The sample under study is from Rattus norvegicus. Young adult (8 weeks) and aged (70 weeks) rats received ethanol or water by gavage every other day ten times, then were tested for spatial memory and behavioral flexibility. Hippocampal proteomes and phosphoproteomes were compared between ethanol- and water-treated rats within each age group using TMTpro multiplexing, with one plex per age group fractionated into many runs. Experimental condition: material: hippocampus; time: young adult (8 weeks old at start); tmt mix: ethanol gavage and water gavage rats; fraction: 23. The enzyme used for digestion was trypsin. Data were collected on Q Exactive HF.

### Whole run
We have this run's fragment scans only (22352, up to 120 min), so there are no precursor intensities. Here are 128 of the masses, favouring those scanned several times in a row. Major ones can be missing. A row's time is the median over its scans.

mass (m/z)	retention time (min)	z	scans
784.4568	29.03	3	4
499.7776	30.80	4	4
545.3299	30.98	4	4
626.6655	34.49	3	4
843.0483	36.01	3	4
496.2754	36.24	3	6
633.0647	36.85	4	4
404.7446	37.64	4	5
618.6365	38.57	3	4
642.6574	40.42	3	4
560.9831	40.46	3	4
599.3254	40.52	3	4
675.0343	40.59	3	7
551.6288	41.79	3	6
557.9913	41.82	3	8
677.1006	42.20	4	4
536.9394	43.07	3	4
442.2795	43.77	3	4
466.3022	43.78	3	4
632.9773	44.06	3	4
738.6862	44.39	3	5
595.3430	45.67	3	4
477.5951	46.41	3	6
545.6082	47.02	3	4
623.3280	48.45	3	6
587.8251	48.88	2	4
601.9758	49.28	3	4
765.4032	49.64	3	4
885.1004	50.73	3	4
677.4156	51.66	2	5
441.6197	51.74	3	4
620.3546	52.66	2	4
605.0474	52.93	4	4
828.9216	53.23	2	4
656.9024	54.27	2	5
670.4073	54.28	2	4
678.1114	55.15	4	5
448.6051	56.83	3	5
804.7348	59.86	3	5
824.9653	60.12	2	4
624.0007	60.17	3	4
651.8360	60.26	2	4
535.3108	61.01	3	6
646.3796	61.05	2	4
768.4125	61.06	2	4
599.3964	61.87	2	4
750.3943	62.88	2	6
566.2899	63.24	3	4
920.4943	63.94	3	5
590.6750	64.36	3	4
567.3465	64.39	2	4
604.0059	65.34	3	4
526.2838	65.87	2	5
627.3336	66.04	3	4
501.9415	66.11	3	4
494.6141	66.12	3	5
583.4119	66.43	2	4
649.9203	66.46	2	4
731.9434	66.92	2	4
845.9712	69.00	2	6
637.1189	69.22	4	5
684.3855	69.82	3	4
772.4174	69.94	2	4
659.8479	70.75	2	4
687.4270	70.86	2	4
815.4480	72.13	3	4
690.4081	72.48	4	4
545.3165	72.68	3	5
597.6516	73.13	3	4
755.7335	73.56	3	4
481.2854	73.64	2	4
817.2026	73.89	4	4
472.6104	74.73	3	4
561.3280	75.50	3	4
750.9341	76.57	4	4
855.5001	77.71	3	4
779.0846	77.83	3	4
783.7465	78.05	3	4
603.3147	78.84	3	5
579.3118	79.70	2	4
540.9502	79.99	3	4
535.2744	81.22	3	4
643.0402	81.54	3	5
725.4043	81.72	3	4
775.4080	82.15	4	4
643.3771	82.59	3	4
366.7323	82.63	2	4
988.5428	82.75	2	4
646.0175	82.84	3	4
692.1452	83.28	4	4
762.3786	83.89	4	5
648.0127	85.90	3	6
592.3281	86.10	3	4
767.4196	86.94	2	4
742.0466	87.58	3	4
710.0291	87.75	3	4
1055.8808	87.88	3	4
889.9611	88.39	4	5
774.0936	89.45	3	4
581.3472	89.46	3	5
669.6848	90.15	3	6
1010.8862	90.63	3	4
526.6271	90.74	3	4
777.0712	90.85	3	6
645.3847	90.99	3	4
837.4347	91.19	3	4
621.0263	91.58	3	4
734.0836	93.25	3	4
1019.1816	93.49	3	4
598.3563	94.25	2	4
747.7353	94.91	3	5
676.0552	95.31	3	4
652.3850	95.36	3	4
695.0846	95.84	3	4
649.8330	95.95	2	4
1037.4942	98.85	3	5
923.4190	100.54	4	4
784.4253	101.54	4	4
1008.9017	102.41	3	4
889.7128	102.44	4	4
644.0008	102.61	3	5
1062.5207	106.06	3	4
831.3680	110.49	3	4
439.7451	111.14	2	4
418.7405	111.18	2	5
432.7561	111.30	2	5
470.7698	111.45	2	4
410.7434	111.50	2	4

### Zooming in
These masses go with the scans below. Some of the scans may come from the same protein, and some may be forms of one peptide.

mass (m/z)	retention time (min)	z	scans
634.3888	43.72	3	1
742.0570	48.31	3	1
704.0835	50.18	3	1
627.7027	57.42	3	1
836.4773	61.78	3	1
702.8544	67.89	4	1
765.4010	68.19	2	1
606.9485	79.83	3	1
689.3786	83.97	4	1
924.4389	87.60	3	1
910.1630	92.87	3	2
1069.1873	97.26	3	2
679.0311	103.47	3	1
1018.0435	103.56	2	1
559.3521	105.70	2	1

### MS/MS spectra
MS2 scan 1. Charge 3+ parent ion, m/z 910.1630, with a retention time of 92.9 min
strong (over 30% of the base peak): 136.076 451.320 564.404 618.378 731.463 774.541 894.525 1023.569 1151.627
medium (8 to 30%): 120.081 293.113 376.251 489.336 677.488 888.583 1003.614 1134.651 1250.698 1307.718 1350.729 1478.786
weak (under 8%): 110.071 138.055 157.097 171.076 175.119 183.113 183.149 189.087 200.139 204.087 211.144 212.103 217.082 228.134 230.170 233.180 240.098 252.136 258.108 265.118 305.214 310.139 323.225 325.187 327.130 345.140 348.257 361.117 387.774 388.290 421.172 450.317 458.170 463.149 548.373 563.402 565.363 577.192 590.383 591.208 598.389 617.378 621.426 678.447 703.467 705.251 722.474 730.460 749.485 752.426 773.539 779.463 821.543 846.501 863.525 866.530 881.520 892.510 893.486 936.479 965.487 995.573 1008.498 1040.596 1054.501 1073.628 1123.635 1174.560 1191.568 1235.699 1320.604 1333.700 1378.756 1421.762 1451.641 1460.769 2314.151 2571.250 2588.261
Hits:
- [+304.2071]-AIEIYEQVGAN[+0.9840]TMDNPLLK[+304.2071], firm
Source protein: Beta-soluble NSF attachment protein (Napb, P85969)
Peak labels:
451.320 y1
564.404 y2
677.488 y3
774.541 y4
387.774 y4++
888.583 y5
1003.614 y6
1134.651 y7
1235.699 y8
1350.729 y9
1421.762 y10
1478.786 y11
376.251 b1
489.336 b2
618.378 b3
731.463 b4
894.525 b5
1023.569 b6
1151.627 b7
1250.698 b8
1307.718 b9
1378.756 b10
1333.700 y9-NH3
1460.769 y11-H2O
348.257 a1
590.383 a3
703.467 a4
866.530 a5
995.573 a6
1123.635 a7
157.097 VG internal
183.149 PL-CO internal
189.087 N[+0.9840]T-CO internal
200.139 QV-CO internal
211.144 PL internal
212.103 NP internal
217.082 N[+0.9840]T internal
228.134 QV internal
240.098 EQ-H2O internal
258.108 EQ internal
265.118 YE-CO internal
293.113 YE internal
325.187 NPL internal
327.130 DNP internal
345.140 GAN[+0.9840]T internal
361.117 MDN internal
421.172 YEQ internal
458.170 MDNP internal
463.149 N[+0.9840]TMD internal
136.076 imm. Y
305.214 cleaved tag

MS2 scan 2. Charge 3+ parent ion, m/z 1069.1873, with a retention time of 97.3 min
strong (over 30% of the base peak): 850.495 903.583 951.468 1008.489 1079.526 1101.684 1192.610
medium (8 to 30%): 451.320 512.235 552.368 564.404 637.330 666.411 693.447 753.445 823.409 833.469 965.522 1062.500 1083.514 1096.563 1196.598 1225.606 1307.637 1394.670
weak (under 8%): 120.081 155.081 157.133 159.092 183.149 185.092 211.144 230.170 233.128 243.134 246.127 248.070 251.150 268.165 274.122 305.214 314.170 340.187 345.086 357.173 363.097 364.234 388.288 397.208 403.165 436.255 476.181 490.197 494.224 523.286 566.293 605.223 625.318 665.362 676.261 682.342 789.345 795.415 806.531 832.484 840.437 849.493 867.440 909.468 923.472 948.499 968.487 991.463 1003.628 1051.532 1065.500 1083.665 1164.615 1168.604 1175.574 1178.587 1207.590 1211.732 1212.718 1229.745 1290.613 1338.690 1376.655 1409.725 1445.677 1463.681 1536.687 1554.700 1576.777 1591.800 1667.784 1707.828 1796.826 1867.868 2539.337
Hits:
- [+304.2071]-MSNWQGAIDSC[+57.0215]LEALEMDPSNTK[+304.2071], firm
Source protein: Peptidyl-prolyl cis-trans isomerase D (Ppid, Q6DGG0)
Peak labels:
451.320 y1
552.368 y2
666.411 y3
753.445 y4
850.495 y5
965.522 y6
1096.563 y7
1225.606 y8
1338.690 y9
1409.725 y10
436.255 b1
523.286 b2
637.330 b3
823.409 b4
951.468 b5
1008.489 b6
1079.526 b7
1192.610 b8
1307.637 b9
1394.670 b10
1554.700 b11
1667.784 b12
1796.826 b13
1867.868 b14
832.484 y5-H2O
833.469 y5-NH3
948.499 y6-NH3
1207.590 y8-H2O
991.463 b6-NH3
1062.500 b7-NH3
1175.574 b8-NH3
1290.613 b9-NH3
1376.655 b10-H2O
1536.687 b11-H2O
795.415 a4
923.472 a5
1051.532 a7
1164.615 a8
185.092 PS internal
243.134 LE internal
246.127 C[+57.0215]L-CO internal
248.070 SC[+57.0215] internal
274.122 C[+57.0215]L internal
314.170 LEA internal
345.086 DSC[+57.0215]-H2O internal
363.097 DSC[+57.0215] internal
403.165 C[+57.0215]LE internal
476.181 IDSC[+57.0215] internal
490.197 SC[+57.0215]LE internal
159.092 imm. W
305.214 cleaved tag

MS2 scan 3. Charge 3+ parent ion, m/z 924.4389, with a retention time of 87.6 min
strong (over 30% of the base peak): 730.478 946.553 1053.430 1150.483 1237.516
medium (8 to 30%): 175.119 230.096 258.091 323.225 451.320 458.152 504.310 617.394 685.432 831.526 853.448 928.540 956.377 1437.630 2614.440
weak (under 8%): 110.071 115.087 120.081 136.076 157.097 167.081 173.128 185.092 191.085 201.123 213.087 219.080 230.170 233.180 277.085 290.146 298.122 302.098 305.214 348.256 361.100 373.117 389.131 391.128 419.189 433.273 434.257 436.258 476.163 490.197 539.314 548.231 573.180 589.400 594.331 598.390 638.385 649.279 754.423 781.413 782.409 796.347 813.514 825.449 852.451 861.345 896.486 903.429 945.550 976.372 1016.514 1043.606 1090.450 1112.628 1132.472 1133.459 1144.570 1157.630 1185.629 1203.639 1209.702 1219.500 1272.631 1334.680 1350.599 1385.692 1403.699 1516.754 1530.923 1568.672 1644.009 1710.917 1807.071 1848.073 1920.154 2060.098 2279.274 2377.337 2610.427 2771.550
Hits:
- [+304.2071]-QALLTDPC[+57.0215]MSLSPPC[+57.0215]FTEEDR, firm
Source protein: Stromal interaction molecule 2 (Stim2, A0A8I6A6S4)
Peak labels:
175.119 y1
290.146 y2
419.189 y3
548.231 y4
649.279 y5
796.347 y6
956.377 y7
1053.430 y8
1150.483 y9
1237.516 y10
1350.599 y11
1437.630 y12
1568.672 y13
433.273 b1
504.310 b2
617.394 b3
730.478 b4
831.526 b5
946.553 b6
1043.606 b7
1203.639 b8
1334.680 b9
1132.472 y9-H2O
1133.459 y9-NH3
1219.500 y10-H2O
813.514 b5-H2O
928.540 b6-H2O
1185.629 b8-H2O
1403.699 b10-H2O
589.400 a3
157.097 SP-CO internal
167.081 SP-H2O internal
173.128 SL-CO internal
185.092 SP internal
191.085 MS-CO internal
201.123 SL internal
213.087 DP internal
219.080 MS internal
230.096 PC[+57.0215]-CO internal
258.091 PC[+57.0215] internal
373.117 DPC[+57.0215] internal
389.131 PC[+57.0215]M internal
476.163 PC[+57.0215]MS internal
120.081 imm. F
305.214 cleaved tag

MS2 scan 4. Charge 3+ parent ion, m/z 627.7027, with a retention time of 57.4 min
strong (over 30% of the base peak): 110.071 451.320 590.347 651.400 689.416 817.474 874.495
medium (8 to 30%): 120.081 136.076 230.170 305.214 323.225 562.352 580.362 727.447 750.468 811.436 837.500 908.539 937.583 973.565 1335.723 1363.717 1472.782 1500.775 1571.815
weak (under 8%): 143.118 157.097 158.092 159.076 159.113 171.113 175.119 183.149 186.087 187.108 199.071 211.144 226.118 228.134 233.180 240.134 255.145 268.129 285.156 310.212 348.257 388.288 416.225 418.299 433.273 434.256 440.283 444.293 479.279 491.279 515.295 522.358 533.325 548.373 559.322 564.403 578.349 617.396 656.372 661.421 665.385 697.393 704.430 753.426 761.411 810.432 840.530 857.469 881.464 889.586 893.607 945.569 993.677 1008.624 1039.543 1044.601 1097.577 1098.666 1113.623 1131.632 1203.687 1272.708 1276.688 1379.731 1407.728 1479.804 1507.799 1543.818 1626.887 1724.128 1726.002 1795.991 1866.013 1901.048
Hits:
- [+304.2071]-EGVVQGVASVAEK[+304.2071], firm
Source protein: Beta-synuclein (Sncb, Q63754)
Peak labels:
451.320 y1
580.362 y2
651.400 y3
750.468 y4
837.500 y5
908.539 y6
434.256 b1
491.279 b2
590.347 b3
689.416 b4
817.474 b5
874.495 b6
973.565 b7
1044.601 b8
1131.632 b9
857.469 b6-NH3
1113.623 b9-H2O
562.352 a3
661.421 a4
945.569 a7
143.118 VA-CO internal
157.097 GV internal
158.092 QG-CO internal
159.076 AS internal
159.113 SV-CO internal
171.113 VA internal
186.087 QG internal
187.108 SV internal
228.134 VQ internal
285.156 VQG internal
305.214 cleaved tag

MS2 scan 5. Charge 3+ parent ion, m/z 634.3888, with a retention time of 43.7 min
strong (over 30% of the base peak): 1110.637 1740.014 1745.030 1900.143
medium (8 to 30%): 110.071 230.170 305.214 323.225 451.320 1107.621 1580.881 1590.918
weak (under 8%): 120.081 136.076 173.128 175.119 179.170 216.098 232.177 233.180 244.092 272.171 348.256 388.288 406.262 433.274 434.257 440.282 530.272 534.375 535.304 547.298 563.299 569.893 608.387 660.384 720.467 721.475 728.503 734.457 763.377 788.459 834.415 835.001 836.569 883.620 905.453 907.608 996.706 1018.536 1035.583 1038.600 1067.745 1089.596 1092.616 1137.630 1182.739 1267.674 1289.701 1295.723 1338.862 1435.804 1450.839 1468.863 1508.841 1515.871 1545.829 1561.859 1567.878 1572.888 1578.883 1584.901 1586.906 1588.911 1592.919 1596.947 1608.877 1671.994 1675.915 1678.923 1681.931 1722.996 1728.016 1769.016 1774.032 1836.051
Hits:
- [+304.2071]-EEAEAALK[+304.2071]K[+304.2071], good
Source protein: Regulator of microtubule dynamics protein 3 (Rmdn3, Q66H15)
Peak labels:
451.320 y1
883.620 y2
996.706 y3
1067.745 y4
534.375 y4++
569.893 y5++
1338.862 y7
734.457 y8++
434.257 b1
563.299 b2
763.377 b4
834.415 b5
905.453 b6
1018.536 b7
1450.839 b8
406.262 a1
535.304 a2
305.214 cleaved tag

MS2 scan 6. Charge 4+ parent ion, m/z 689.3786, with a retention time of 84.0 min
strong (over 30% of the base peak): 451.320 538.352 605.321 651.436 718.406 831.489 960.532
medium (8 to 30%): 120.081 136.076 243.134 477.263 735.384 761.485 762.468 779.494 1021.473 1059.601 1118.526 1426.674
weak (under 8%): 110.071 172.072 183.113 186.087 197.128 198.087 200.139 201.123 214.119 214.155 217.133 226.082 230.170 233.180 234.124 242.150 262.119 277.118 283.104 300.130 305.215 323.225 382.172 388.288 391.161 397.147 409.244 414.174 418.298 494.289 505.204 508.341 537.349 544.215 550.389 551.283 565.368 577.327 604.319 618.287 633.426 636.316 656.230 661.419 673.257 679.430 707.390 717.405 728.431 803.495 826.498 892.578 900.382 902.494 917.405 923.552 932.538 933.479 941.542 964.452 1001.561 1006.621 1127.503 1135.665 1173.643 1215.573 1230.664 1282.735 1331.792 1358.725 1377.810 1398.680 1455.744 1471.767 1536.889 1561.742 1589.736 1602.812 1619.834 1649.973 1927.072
Hits:
- [+304.2071]-GDQILEVNGQNFENIQLSK[+304.2071], firm
Source protein: Rap guanine nucleotide exchange factor 2 (Rapgef2, F1M386)
Peak labels:
451.320 y1
538.352 y2
651.436 y3
779.494 y4
892.578 y5
1006.621 y6
1135.665 y7
1282.735 y8
477.263 b2
605.321 b3
718.406 b4
831.489 b5
960.532 b6
1059.601 b7
1173.643 b8
1230.664 b9
1358.725 b10
1619.834 b12
633.426 y3-H2O
761.485 y4-H2O
762.468 y4-NH3
1455.744 b11-NH3
1602.812 b12-NH3
577.327 a3
803.495 a5
932.538 a6
172.072 NG internal
183.113 LS-H2O internal
186.087 GQ internal
201.123 LS internal
214.119 VN internal
214.155 QI-CO internal
234.124 NF-CO internal
242.150 QI internal
243.134 LE internal
262.119 NF internal
277.118 FE internal
300.130 NGQ internal
391.161 NFE internal
414.174 NGQN internal
505.204 NFEN internal
120.081 imm. F
305.215 cleaved tag

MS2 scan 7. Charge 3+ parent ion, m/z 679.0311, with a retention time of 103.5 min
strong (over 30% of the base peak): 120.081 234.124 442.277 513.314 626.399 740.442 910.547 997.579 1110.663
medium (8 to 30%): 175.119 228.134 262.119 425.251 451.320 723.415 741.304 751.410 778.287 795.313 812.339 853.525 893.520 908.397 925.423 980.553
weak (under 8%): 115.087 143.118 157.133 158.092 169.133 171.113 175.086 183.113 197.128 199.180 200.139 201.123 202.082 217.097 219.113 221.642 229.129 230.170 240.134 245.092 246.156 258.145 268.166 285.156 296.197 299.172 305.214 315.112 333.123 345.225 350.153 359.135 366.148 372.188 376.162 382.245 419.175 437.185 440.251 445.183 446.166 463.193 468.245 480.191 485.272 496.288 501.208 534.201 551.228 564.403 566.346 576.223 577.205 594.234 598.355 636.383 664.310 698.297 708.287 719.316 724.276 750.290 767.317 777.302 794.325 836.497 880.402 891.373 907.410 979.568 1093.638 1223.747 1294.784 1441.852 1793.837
Hits:
- NFNSMFAIISGLNLAPVAR, firm
Source protein: Rap guanine nucleotide exchange factor 2 (Rapgef2, F1M386)
Peak labels:
175.119 y1
246.156 y2
345.225 y3
442.277 y4
221.642 y4++
513.314 y5
626.399 y6
740.442 y7
853.525 y8
910.547 y9
997.579 y10
1110.663 y11
1223.747 y12
1294.784 y13
1441.852 y14
262.119 b2
376.162 b3
463.193 b4
594.234 b5
741.304 b6
812.339 b7
925.423 b8
158.092 y1-NH3
229.129 y2-NH3
425.251 y4-NH3
496.288 y5-NH3
723.415 y7-NH3
836.497 y8-NH3
893.520 y9-NH3
979.568 y10-H2O
980.553 y10-NH3
1093.638 y11-NH3
245.092 b2-NH3
359.135 b3-NH3
445.183 b4-H2O
446.166 b4-NH3
576.223 b5-H2O
577.205 b5-NH3
724.276 b6-NH3
794.325 b7-H2O
795.313 b7-NH3
907.410 b8-H2O
908.397 b8-NH3
234.124 a2
143.118 GL-CO internal
169.133 PV-CO internal
171.113 GL internal
183.113 IS-H2O internal
197.128 PV internal
200.139 LN-CO internal
201.123 IS internal
202.082 NS internal
219.113 FA internal
228.134 LN internal
240.134 ISG-H2O internal
258.145 ISG internal
268.166 APV internal
285.156 GLN internal
299.172 NLA internal
315.112 NSM-H2O internal
333.123 NSM internal
350.153 MFA internal
366.148 SMF internal
372.188 SGLN internal
437.185 SMFA internal
480.191 FNSM internal
120.081 imm. F

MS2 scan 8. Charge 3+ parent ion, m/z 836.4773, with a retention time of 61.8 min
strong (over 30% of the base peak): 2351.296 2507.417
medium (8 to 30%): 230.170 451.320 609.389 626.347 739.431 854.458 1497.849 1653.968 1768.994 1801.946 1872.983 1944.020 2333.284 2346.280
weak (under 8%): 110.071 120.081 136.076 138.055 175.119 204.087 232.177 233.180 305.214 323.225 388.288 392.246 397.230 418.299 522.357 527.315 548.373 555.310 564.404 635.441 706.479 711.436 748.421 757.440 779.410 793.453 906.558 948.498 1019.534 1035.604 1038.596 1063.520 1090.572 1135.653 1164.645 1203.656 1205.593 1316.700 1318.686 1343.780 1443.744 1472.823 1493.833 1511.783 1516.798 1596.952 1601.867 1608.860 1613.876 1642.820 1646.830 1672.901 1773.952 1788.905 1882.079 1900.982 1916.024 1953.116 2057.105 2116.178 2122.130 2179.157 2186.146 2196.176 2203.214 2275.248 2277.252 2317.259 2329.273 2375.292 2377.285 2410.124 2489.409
Hits:
- [+304.2071]-SYALN[+0.9840]GK[+304.2071]EEAEAALK[+304.2071], firm
Source protein: Regulator of microtubule dynamics protein 3 (Rmdn3, Q66H15)
Peak labels:
451.320 y1
564.404 y2
635.441 y3
706.479 y4
906.558 y6
1035.604 y7
1164.645 y8
1596.952 y9
1653.968 y10
1768.994 y11
1882.079 y12
1953.116 y13
2116.178 y14
392.246 b1
555.310 b2
626.347 b3
739.431 b4
854.458 b5
1343.780 b7
1472.823 b8
1601.867 b9
1672.901 b10
1801.946 b11
1872.983 b12
1944.020 b13
2057.105 b14
527.315 a2
711.436 a4
1773.952 a11
1916.024 a13
2507.417 precursor
748.421 GK[+304.2071]EE internal
136.076 imm. Y
305.214 cleaved tag

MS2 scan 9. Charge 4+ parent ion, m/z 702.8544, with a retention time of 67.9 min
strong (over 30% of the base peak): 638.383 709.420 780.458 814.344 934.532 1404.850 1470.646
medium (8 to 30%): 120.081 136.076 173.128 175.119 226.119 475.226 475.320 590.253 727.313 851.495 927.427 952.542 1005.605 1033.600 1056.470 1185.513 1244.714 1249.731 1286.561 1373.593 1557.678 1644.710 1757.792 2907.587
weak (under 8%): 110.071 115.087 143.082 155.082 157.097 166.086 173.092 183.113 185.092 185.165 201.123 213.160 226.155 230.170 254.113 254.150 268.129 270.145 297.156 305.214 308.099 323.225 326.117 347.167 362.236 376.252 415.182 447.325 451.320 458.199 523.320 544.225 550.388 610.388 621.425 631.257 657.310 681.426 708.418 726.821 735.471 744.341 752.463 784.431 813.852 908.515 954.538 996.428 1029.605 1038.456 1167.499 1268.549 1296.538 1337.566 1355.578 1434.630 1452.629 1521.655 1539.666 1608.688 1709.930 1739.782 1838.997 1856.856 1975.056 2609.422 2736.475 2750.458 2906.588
Hits:
- [+304.2071]-GLYAAATVISSPSTEELSHDQGDR, firm
Source protein: Rap guanine nucleotide exchange factor 2 (Rapgef2, F1M386)
Peak labels:
175.119 y1
347.167 y3
475.226 y4
590.253 y5
727.313 y6
814.344 y7
927.427 y8
1056.470 y9
1185.513 y10
1286.561 y11
1373.593 y12
1470.646 y13
1557.678 y14
1644.710 y15
1757.792 y16
1856.856 y17
362.236 b1
475.320 b2
638.383 b3
709.420 b4
780.458 b5
851.495 b6
952.542 b7
458.199 y4-NH3
1038.456 y9-H2O
1167.499 y10-H2O
1268.549 y11-H2O
1355.578 y12-H2O
1452.629 y13-H2O
726.821 y13-H2O++
1539.666 y14-H2O
813.852 y15-H2O++
1739.782 y16-H2O
934.532 b7-H2O
1033.600 b8-H2O
447.325 a2
610.388 a3
681.426 a4
752.463 a5
115.087 AA-CO internal
143.082 AA internal
155.082 AT-H2O internal
157.097 SP-CO internal
173.092 AT internal
173.128 TV-CO internal
183.113 TV-H2O internal
185.092 SP internal
185.165 VI-CO internal
201.123 TV internal
213.160 VI internal
415.182 PSTE internal
544.225 PSTEE internal
657.310 PSTEEL internal
110.071 imm. H
136.076 imm. Y
305.214 cleaved tag

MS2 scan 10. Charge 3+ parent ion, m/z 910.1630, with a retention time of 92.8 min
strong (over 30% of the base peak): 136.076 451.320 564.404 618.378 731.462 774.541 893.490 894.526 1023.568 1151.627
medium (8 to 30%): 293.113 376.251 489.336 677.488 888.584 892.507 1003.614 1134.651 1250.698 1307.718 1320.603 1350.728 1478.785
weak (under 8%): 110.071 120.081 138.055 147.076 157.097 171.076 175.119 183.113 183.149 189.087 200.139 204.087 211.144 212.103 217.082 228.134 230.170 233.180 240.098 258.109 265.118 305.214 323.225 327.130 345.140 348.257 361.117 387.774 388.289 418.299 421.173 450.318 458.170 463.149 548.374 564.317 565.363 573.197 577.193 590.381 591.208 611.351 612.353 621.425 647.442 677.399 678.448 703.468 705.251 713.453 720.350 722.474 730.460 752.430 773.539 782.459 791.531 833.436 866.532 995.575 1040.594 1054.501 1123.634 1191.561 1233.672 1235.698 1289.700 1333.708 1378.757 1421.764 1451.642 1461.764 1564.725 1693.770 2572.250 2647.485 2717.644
The same precursor as scan 1 and at about the same time. Recurring here: that scan's y4++, y5, y6, y7, y8, y9, y10 and y11.
Hits:
- [+304.2071]-AIEIYEQVGAN[+0.9840]TMDNPLLK[+304.2071], firm
Source protein: Beta-soluble NSF attachment protein (Napb, P85969)
Peak labels:
451.320 y1
564.404 y2
677.488 y3
774.541 y4
387.774 y4++
888.584 y5
1003.614 y6
1134.651 y7
1235.698 y8
1350.728 y9
1421.764 y10
1478.785 y11
376.251 b1
489.336 b2
618.378 b3
731.462 b4
894.526 b5
1023.568 b6
1151.627 b7
1250.698 b8
1307.718 b9
1378.757 b10
1333.708 y9-NH3
1461.764 y11-NH3
713.453 b4-H2O
1233.672 b8-NH3
1289.700 b9-H2O
348.257 a1
590.381 a3
703.468 a4
866.532 a5
995.575 a6
1123.634 a7
157.097 VG internal
183.149 PL-CO internal
189.087 N[+0.9840]T-CO internal
200.139 QV-CO internal
211.144 PL internal
212.103 NP internal
217.082 N[+0.9840]T internal
228.134 QV internal
240.098 EQ-H2O internal
258.109 EQ internal
265.118 YE-CO internal
293.113 YE internal
327.130 DNP internal
345.140 GAN[+0.9840]T internal
361.117 MDN internal
421.173 YEQ internal
458.170 MDNP internal
463.149 N[+0.9840]TMD internal
136.076 imm. Y
305.214 cleaved tag

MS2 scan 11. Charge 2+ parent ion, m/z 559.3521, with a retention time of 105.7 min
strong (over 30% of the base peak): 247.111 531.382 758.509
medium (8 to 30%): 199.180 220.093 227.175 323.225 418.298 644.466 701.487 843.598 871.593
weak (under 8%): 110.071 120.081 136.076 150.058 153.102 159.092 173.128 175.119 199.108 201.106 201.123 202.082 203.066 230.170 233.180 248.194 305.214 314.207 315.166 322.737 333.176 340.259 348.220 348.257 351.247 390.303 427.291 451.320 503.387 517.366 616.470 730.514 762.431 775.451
Hits:
- [+304.2071]-LLLGGLPM, firm
Source protein: Laminin subunit alpha-5 (Lama5, F1MAN8)
Peak labels:
150.058 y1
247.111 y2
418.298 b1
531.382 b2
644.466 b3
701.487 b4
758.509 b5
871.593 b6
390.303 a1
503.387 a2
616.470 a3
730.514 a5
843.598 a6
199.180 LL-CO internal
227.175 LL internal
305.214 cleaved tag

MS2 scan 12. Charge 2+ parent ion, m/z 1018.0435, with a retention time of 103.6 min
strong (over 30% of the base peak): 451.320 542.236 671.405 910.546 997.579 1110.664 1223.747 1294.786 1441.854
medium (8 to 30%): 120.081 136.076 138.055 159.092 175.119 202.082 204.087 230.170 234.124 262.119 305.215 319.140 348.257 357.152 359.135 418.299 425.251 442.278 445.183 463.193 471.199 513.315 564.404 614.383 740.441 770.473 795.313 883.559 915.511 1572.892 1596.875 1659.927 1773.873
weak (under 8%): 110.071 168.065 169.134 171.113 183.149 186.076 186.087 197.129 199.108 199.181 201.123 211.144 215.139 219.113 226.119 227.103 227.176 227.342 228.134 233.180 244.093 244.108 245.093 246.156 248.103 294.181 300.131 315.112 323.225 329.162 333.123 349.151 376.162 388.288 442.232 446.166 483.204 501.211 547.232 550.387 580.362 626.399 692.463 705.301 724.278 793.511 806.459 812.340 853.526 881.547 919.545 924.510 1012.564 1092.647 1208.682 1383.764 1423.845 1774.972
Same neutral mass as scan 7, in a different charge state and at about the same time. Recurring here: that scan's y7, y8, y9, y10, y11, y12, y13 and y14.
Hits:
- NFNSMFAIISGLNLAPVAR, firm
Source protein: Rap guanine nucleotide exchange factor 2 (Rapgef2, F1M386)
Peak labels:
175.119 y1
246.156 y2
442.278 y4
513.315 y5
626.399 y6
740.441 y7
853.526 y8
910.546 y9
997.579 y10
1110.664 y11
1223.747 y12
1294.786 y13
1441.854 y14
1572.892 y15
1659.927 y16
262.119 b2
376.162 b3
463.193 b4
812.340 b7
425.251 y4-NH3
1092.647 y11-H2O
1423.845 y14-H2O
244.108 b2-H2O
245.093 b2-NH3
359.135 b3-NH3
445.183 b4-H2O
446.166 b4-NH3
724.278 b6-NH3
795.313 b7-NH3
234.124 a2
169.134 PV-CO internal
171.113 GL internal
197.129 PV internal
199.181 II-CO internal
201.123 IS internal
202.082 NS internal
219.113 FA internal
227.176 II internal
228.134 LN internal
315.112 NSM-H2O internal
333.123 NSM internal
349.151 FNS internal
120.081 imm. F

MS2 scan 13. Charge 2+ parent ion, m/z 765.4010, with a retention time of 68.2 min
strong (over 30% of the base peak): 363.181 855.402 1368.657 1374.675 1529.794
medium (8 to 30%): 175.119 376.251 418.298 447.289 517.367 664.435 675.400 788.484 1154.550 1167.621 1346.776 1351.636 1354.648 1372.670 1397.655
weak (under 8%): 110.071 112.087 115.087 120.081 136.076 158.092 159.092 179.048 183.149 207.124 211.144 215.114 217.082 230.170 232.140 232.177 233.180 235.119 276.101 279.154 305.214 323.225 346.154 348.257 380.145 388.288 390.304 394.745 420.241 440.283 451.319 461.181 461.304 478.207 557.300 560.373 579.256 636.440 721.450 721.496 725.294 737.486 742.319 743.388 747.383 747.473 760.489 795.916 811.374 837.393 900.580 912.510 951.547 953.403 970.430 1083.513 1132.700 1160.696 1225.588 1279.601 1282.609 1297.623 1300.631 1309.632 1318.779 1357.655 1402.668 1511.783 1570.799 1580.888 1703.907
Hits:
- [+304.2071]-AAIDIYTDMGR, firm
Source protein: Beta-soluble NSF attachment protein (Napb, P85969)
Peak labels:
175.119 y1
232.140 y2
363.181 y3
478.207 y4
579.256 y5
742.319 y6
855.402 y7
970.430 y8
1083.513 y9
1154.550 y10
376.251 b1
447.289 b2
560.373 b3
675.400 b4
788.484 b5
951.547 b6
1167.621 b8
158.092 y1-NH3
215.114 y2-NH3
346.154 y3-NH3
461.181 y4-NH3
725.294 y6-NH3
837.393 y7-H2O
953.403 y8-NH3
348.257 a1
760.489 a5
1529.794 precursor
380.145 YTD internal
112.087 imm. R-NH3
136.076 imm. Y
305.214 cleaved tag

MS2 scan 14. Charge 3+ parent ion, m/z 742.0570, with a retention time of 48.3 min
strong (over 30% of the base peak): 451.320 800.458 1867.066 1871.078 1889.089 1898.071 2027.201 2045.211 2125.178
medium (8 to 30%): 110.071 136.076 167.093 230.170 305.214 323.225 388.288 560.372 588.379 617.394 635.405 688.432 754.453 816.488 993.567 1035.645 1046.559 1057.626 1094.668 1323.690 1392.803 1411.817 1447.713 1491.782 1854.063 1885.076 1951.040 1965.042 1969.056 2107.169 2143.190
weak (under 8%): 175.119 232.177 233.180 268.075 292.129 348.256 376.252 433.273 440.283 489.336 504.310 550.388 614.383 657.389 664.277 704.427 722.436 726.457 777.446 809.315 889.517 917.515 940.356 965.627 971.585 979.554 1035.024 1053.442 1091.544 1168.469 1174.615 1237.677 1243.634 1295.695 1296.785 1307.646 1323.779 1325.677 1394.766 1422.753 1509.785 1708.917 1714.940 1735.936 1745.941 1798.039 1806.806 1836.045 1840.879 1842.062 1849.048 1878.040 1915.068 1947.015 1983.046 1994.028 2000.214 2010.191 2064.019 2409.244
Hits:
- [+304.2071]-AIAH[+57.0215]YEQSADYYK[+304.2071], tentative
Source protein: Beta-soluble NSF attachment protein (Napb, P85969) (or a close relative), if the peptide is right
Peak labels:
451.320 y1
614.383 y2
777.446 y3
1307.646 y8
376.252 b1
489.336 b2
560.372 b3
754.453 b4
917.515 b5
1046.559 b6
1174.615 b7
1447.713 b10
1243.634 b8-H2O
348.256 a1
726.457 a4
889.517 a5
110.071 imm. H
136.076 imm. Y
305.214 cleaved tag

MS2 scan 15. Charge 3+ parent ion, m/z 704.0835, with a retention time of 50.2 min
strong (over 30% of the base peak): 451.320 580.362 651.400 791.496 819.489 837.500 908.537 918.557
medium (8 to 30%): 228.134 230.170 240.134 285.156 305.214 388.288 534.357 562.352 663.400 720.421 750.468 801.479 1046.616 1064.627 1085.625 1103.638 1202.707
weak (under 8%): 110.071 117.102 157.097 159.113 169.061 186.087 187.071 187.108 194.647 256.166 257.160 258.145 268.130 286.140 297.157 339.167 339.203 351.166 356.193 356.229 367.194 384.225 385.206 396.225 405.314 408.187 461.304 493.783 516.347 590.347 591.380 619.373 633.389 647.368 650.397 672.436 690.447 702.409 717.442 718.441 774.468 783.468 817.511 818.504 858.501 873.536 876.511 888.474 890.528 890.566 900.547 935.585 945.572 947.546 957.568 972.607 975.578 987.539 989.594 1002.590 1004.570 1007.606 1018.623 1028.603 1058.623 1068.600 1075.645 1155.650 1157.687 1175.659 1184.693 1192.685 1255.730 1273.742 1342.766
Relative to scan 4, the neutral mass is about 229.14 Da heavier. The peaks in common include scan 4's y1, y2, y3, y4, y5 and y6. Shifted by that mass: that scan's b1 to 663.400 (b3 here), b2 to 720.421 (b4 here), b3 to 819.489 (b5 here), b4 to 918.557 (b6 here), b5 to 1046.616 (b7 here).
Hits:
- TK[+304.2071]EGVVQGVASVAEK[+304.2071], firm
Source protein: Beta-synuclein (Sncb, Q63754)
Peak labels:
451.320 y1
580.362 y2
651.400 y3
750.468 y4
837.500 y5
908.537 y6
1007.606 y7
1064.627 y8
1192.685 y9
534.357 b2
663.400 b3
720.421 b4
819.489 b5
918.557 b6
1046.616 b7
1103.638 b8
1202.707 b9
1273.742 b10
562.352 y2-H2O
633.389 y3-H2O
890.528 y6-H2O
989.594 y7-H2O
1175.659 y9-NH3
516.347 b2-H2O
702.409 b4-H2O
801.479 b5-H2O
900.547 b6-H2O
1028.603 b7-H2O
1085.625 b8-H2O
1184.693 b9-H2O
1255.730 b10-H2O
1342.766 b11-H2O
791.496 a5
890.566 a6
1018.623 a7
1075.645 a8
157.097 GV internal
159.113 SV-CO internal
169.061 EG-H2O internal
186.087 QG internal
187.071 EG internal
187.108 SV internal
228.134 VQ internal
240.134 VAS-H2O internal
256.166 GVV internal
258.145 VAS internal
268.130 EGV-H2O internal
285.156 VQG internal
286.140 EGV internal
356.193 QGVA internal
384.225 GVVQ internal
385.206 EGVV internal
619.373 K[+304.2071]EG internal
718.441 K[+304.2071]EGV internal
305.214 cleaved tag

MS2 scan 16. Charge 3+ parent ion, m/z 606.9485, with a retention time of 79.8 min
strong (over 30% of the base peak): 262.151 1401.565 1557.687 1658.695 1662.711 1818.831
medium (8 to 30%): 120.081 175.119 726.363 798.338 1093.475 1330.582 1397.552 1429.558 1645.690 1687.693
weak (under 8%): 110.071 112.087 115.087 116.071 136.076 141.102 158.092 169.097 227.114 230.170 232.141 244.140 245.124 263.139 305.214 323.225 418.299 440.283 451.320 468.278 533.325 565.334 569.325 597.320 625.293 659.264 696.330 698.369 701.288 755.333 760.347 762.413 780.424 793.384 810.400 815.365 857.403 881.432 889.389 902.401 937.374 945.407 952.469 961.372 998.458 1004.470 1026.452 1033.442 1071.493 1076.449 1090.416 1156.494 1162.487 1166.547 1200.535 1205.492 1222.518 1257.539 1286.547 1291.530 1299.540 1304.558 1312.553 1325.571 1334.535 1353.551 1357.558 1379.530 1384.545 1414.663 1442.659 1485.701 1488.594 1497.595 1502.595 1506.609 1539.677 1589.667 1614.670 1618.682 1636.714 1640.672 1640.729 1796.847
Hits: unassigned

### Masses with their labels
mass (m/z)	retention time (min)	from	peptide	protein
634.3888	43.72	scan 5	[+304.2071]-EEAEAALK[+304.2071]K[+304.2071]	Rmdn3
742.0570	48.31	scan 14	[+304.2071]-AIAH[+57.0215]YEQSADYYK[+304.2071] (only a guess)	Napb (or a close relative), if the peptide is right
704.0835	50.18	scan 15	TK[+304.2071]EGVVQGVASVAEK[+304.2071]	Sncb
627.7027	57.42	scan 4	[+304.2071]-EGVVQGVASVAEK[+304.2071]	Sncb
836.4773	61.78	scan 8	[+304.2071]-SYALN[+0.9840]GK[+304.2071]EEAEAALK[+304.2071]	Rmdn3
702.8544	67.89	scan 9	[+304.2071]-GLYAAATVISSPSTEELSHDQGDR	Rapgef2
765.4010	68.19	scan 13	[+304.2071]-AAIDIYTDMGR	Napb
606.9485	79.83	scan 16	not assigned	-
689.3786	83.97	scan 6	[+304.2071]-GDQILEVNGQNFENIQLSK[+304.2071]	Rapgef2
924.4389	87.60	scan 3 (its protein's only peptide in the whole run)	[+304.2071]-QALLTDPC[+57.0215]MSLSPPC[+57.0215]FTEEDR	Stim2 (rests on one peptide)
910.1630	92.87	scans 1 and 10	[+304.2071]-AIEIYEQVGAN[+0.9840]TMDNPLLK[+304.2071]	Napb
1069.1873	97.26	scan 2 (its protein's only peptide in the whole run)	[+304.2071]-MSNWQGAIDSC[+57.0215]LEALEMDPSNTK[+304.2071]	Ppid (rests on one peptide)
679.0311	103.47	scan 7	NFNSMFAIISGLNLAPVAR	Rapgef2
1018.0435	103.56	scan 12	NFNSMFAIISGLNLAPVAR	Rapgef2
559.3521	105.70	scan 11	[+304.2071]-LLLGGLPM	Lama5

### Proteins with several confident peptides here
- Scans 1, 10 and 13: 2 peptides of Beta-soluble NSF attachment protein (Napb, P85969). These scans cover residues 106-116 and 180-198 of its 297 residues. Scan 14 may belong here too.
- Scans 4 and 15: 2 peptides of Beta-synuclein (Sncb, Q63754). These scans cover residues 44-58 of its 137 residues.
- Scans 5 and 8: 2 peptides of Regulator of microtubule dynamics protein 3 (Rmdn3, Q66H15). These scans cover residues 300-315 of its 471 residues.
- Scans 6, 7, 9 and 12: 3 peptides of Rap guanine nucleotide exchange factor 2 (Rapgef2, F1M386). These scans cover residues 430-448, 803-821 and 1212-1235 of its 1496 residues.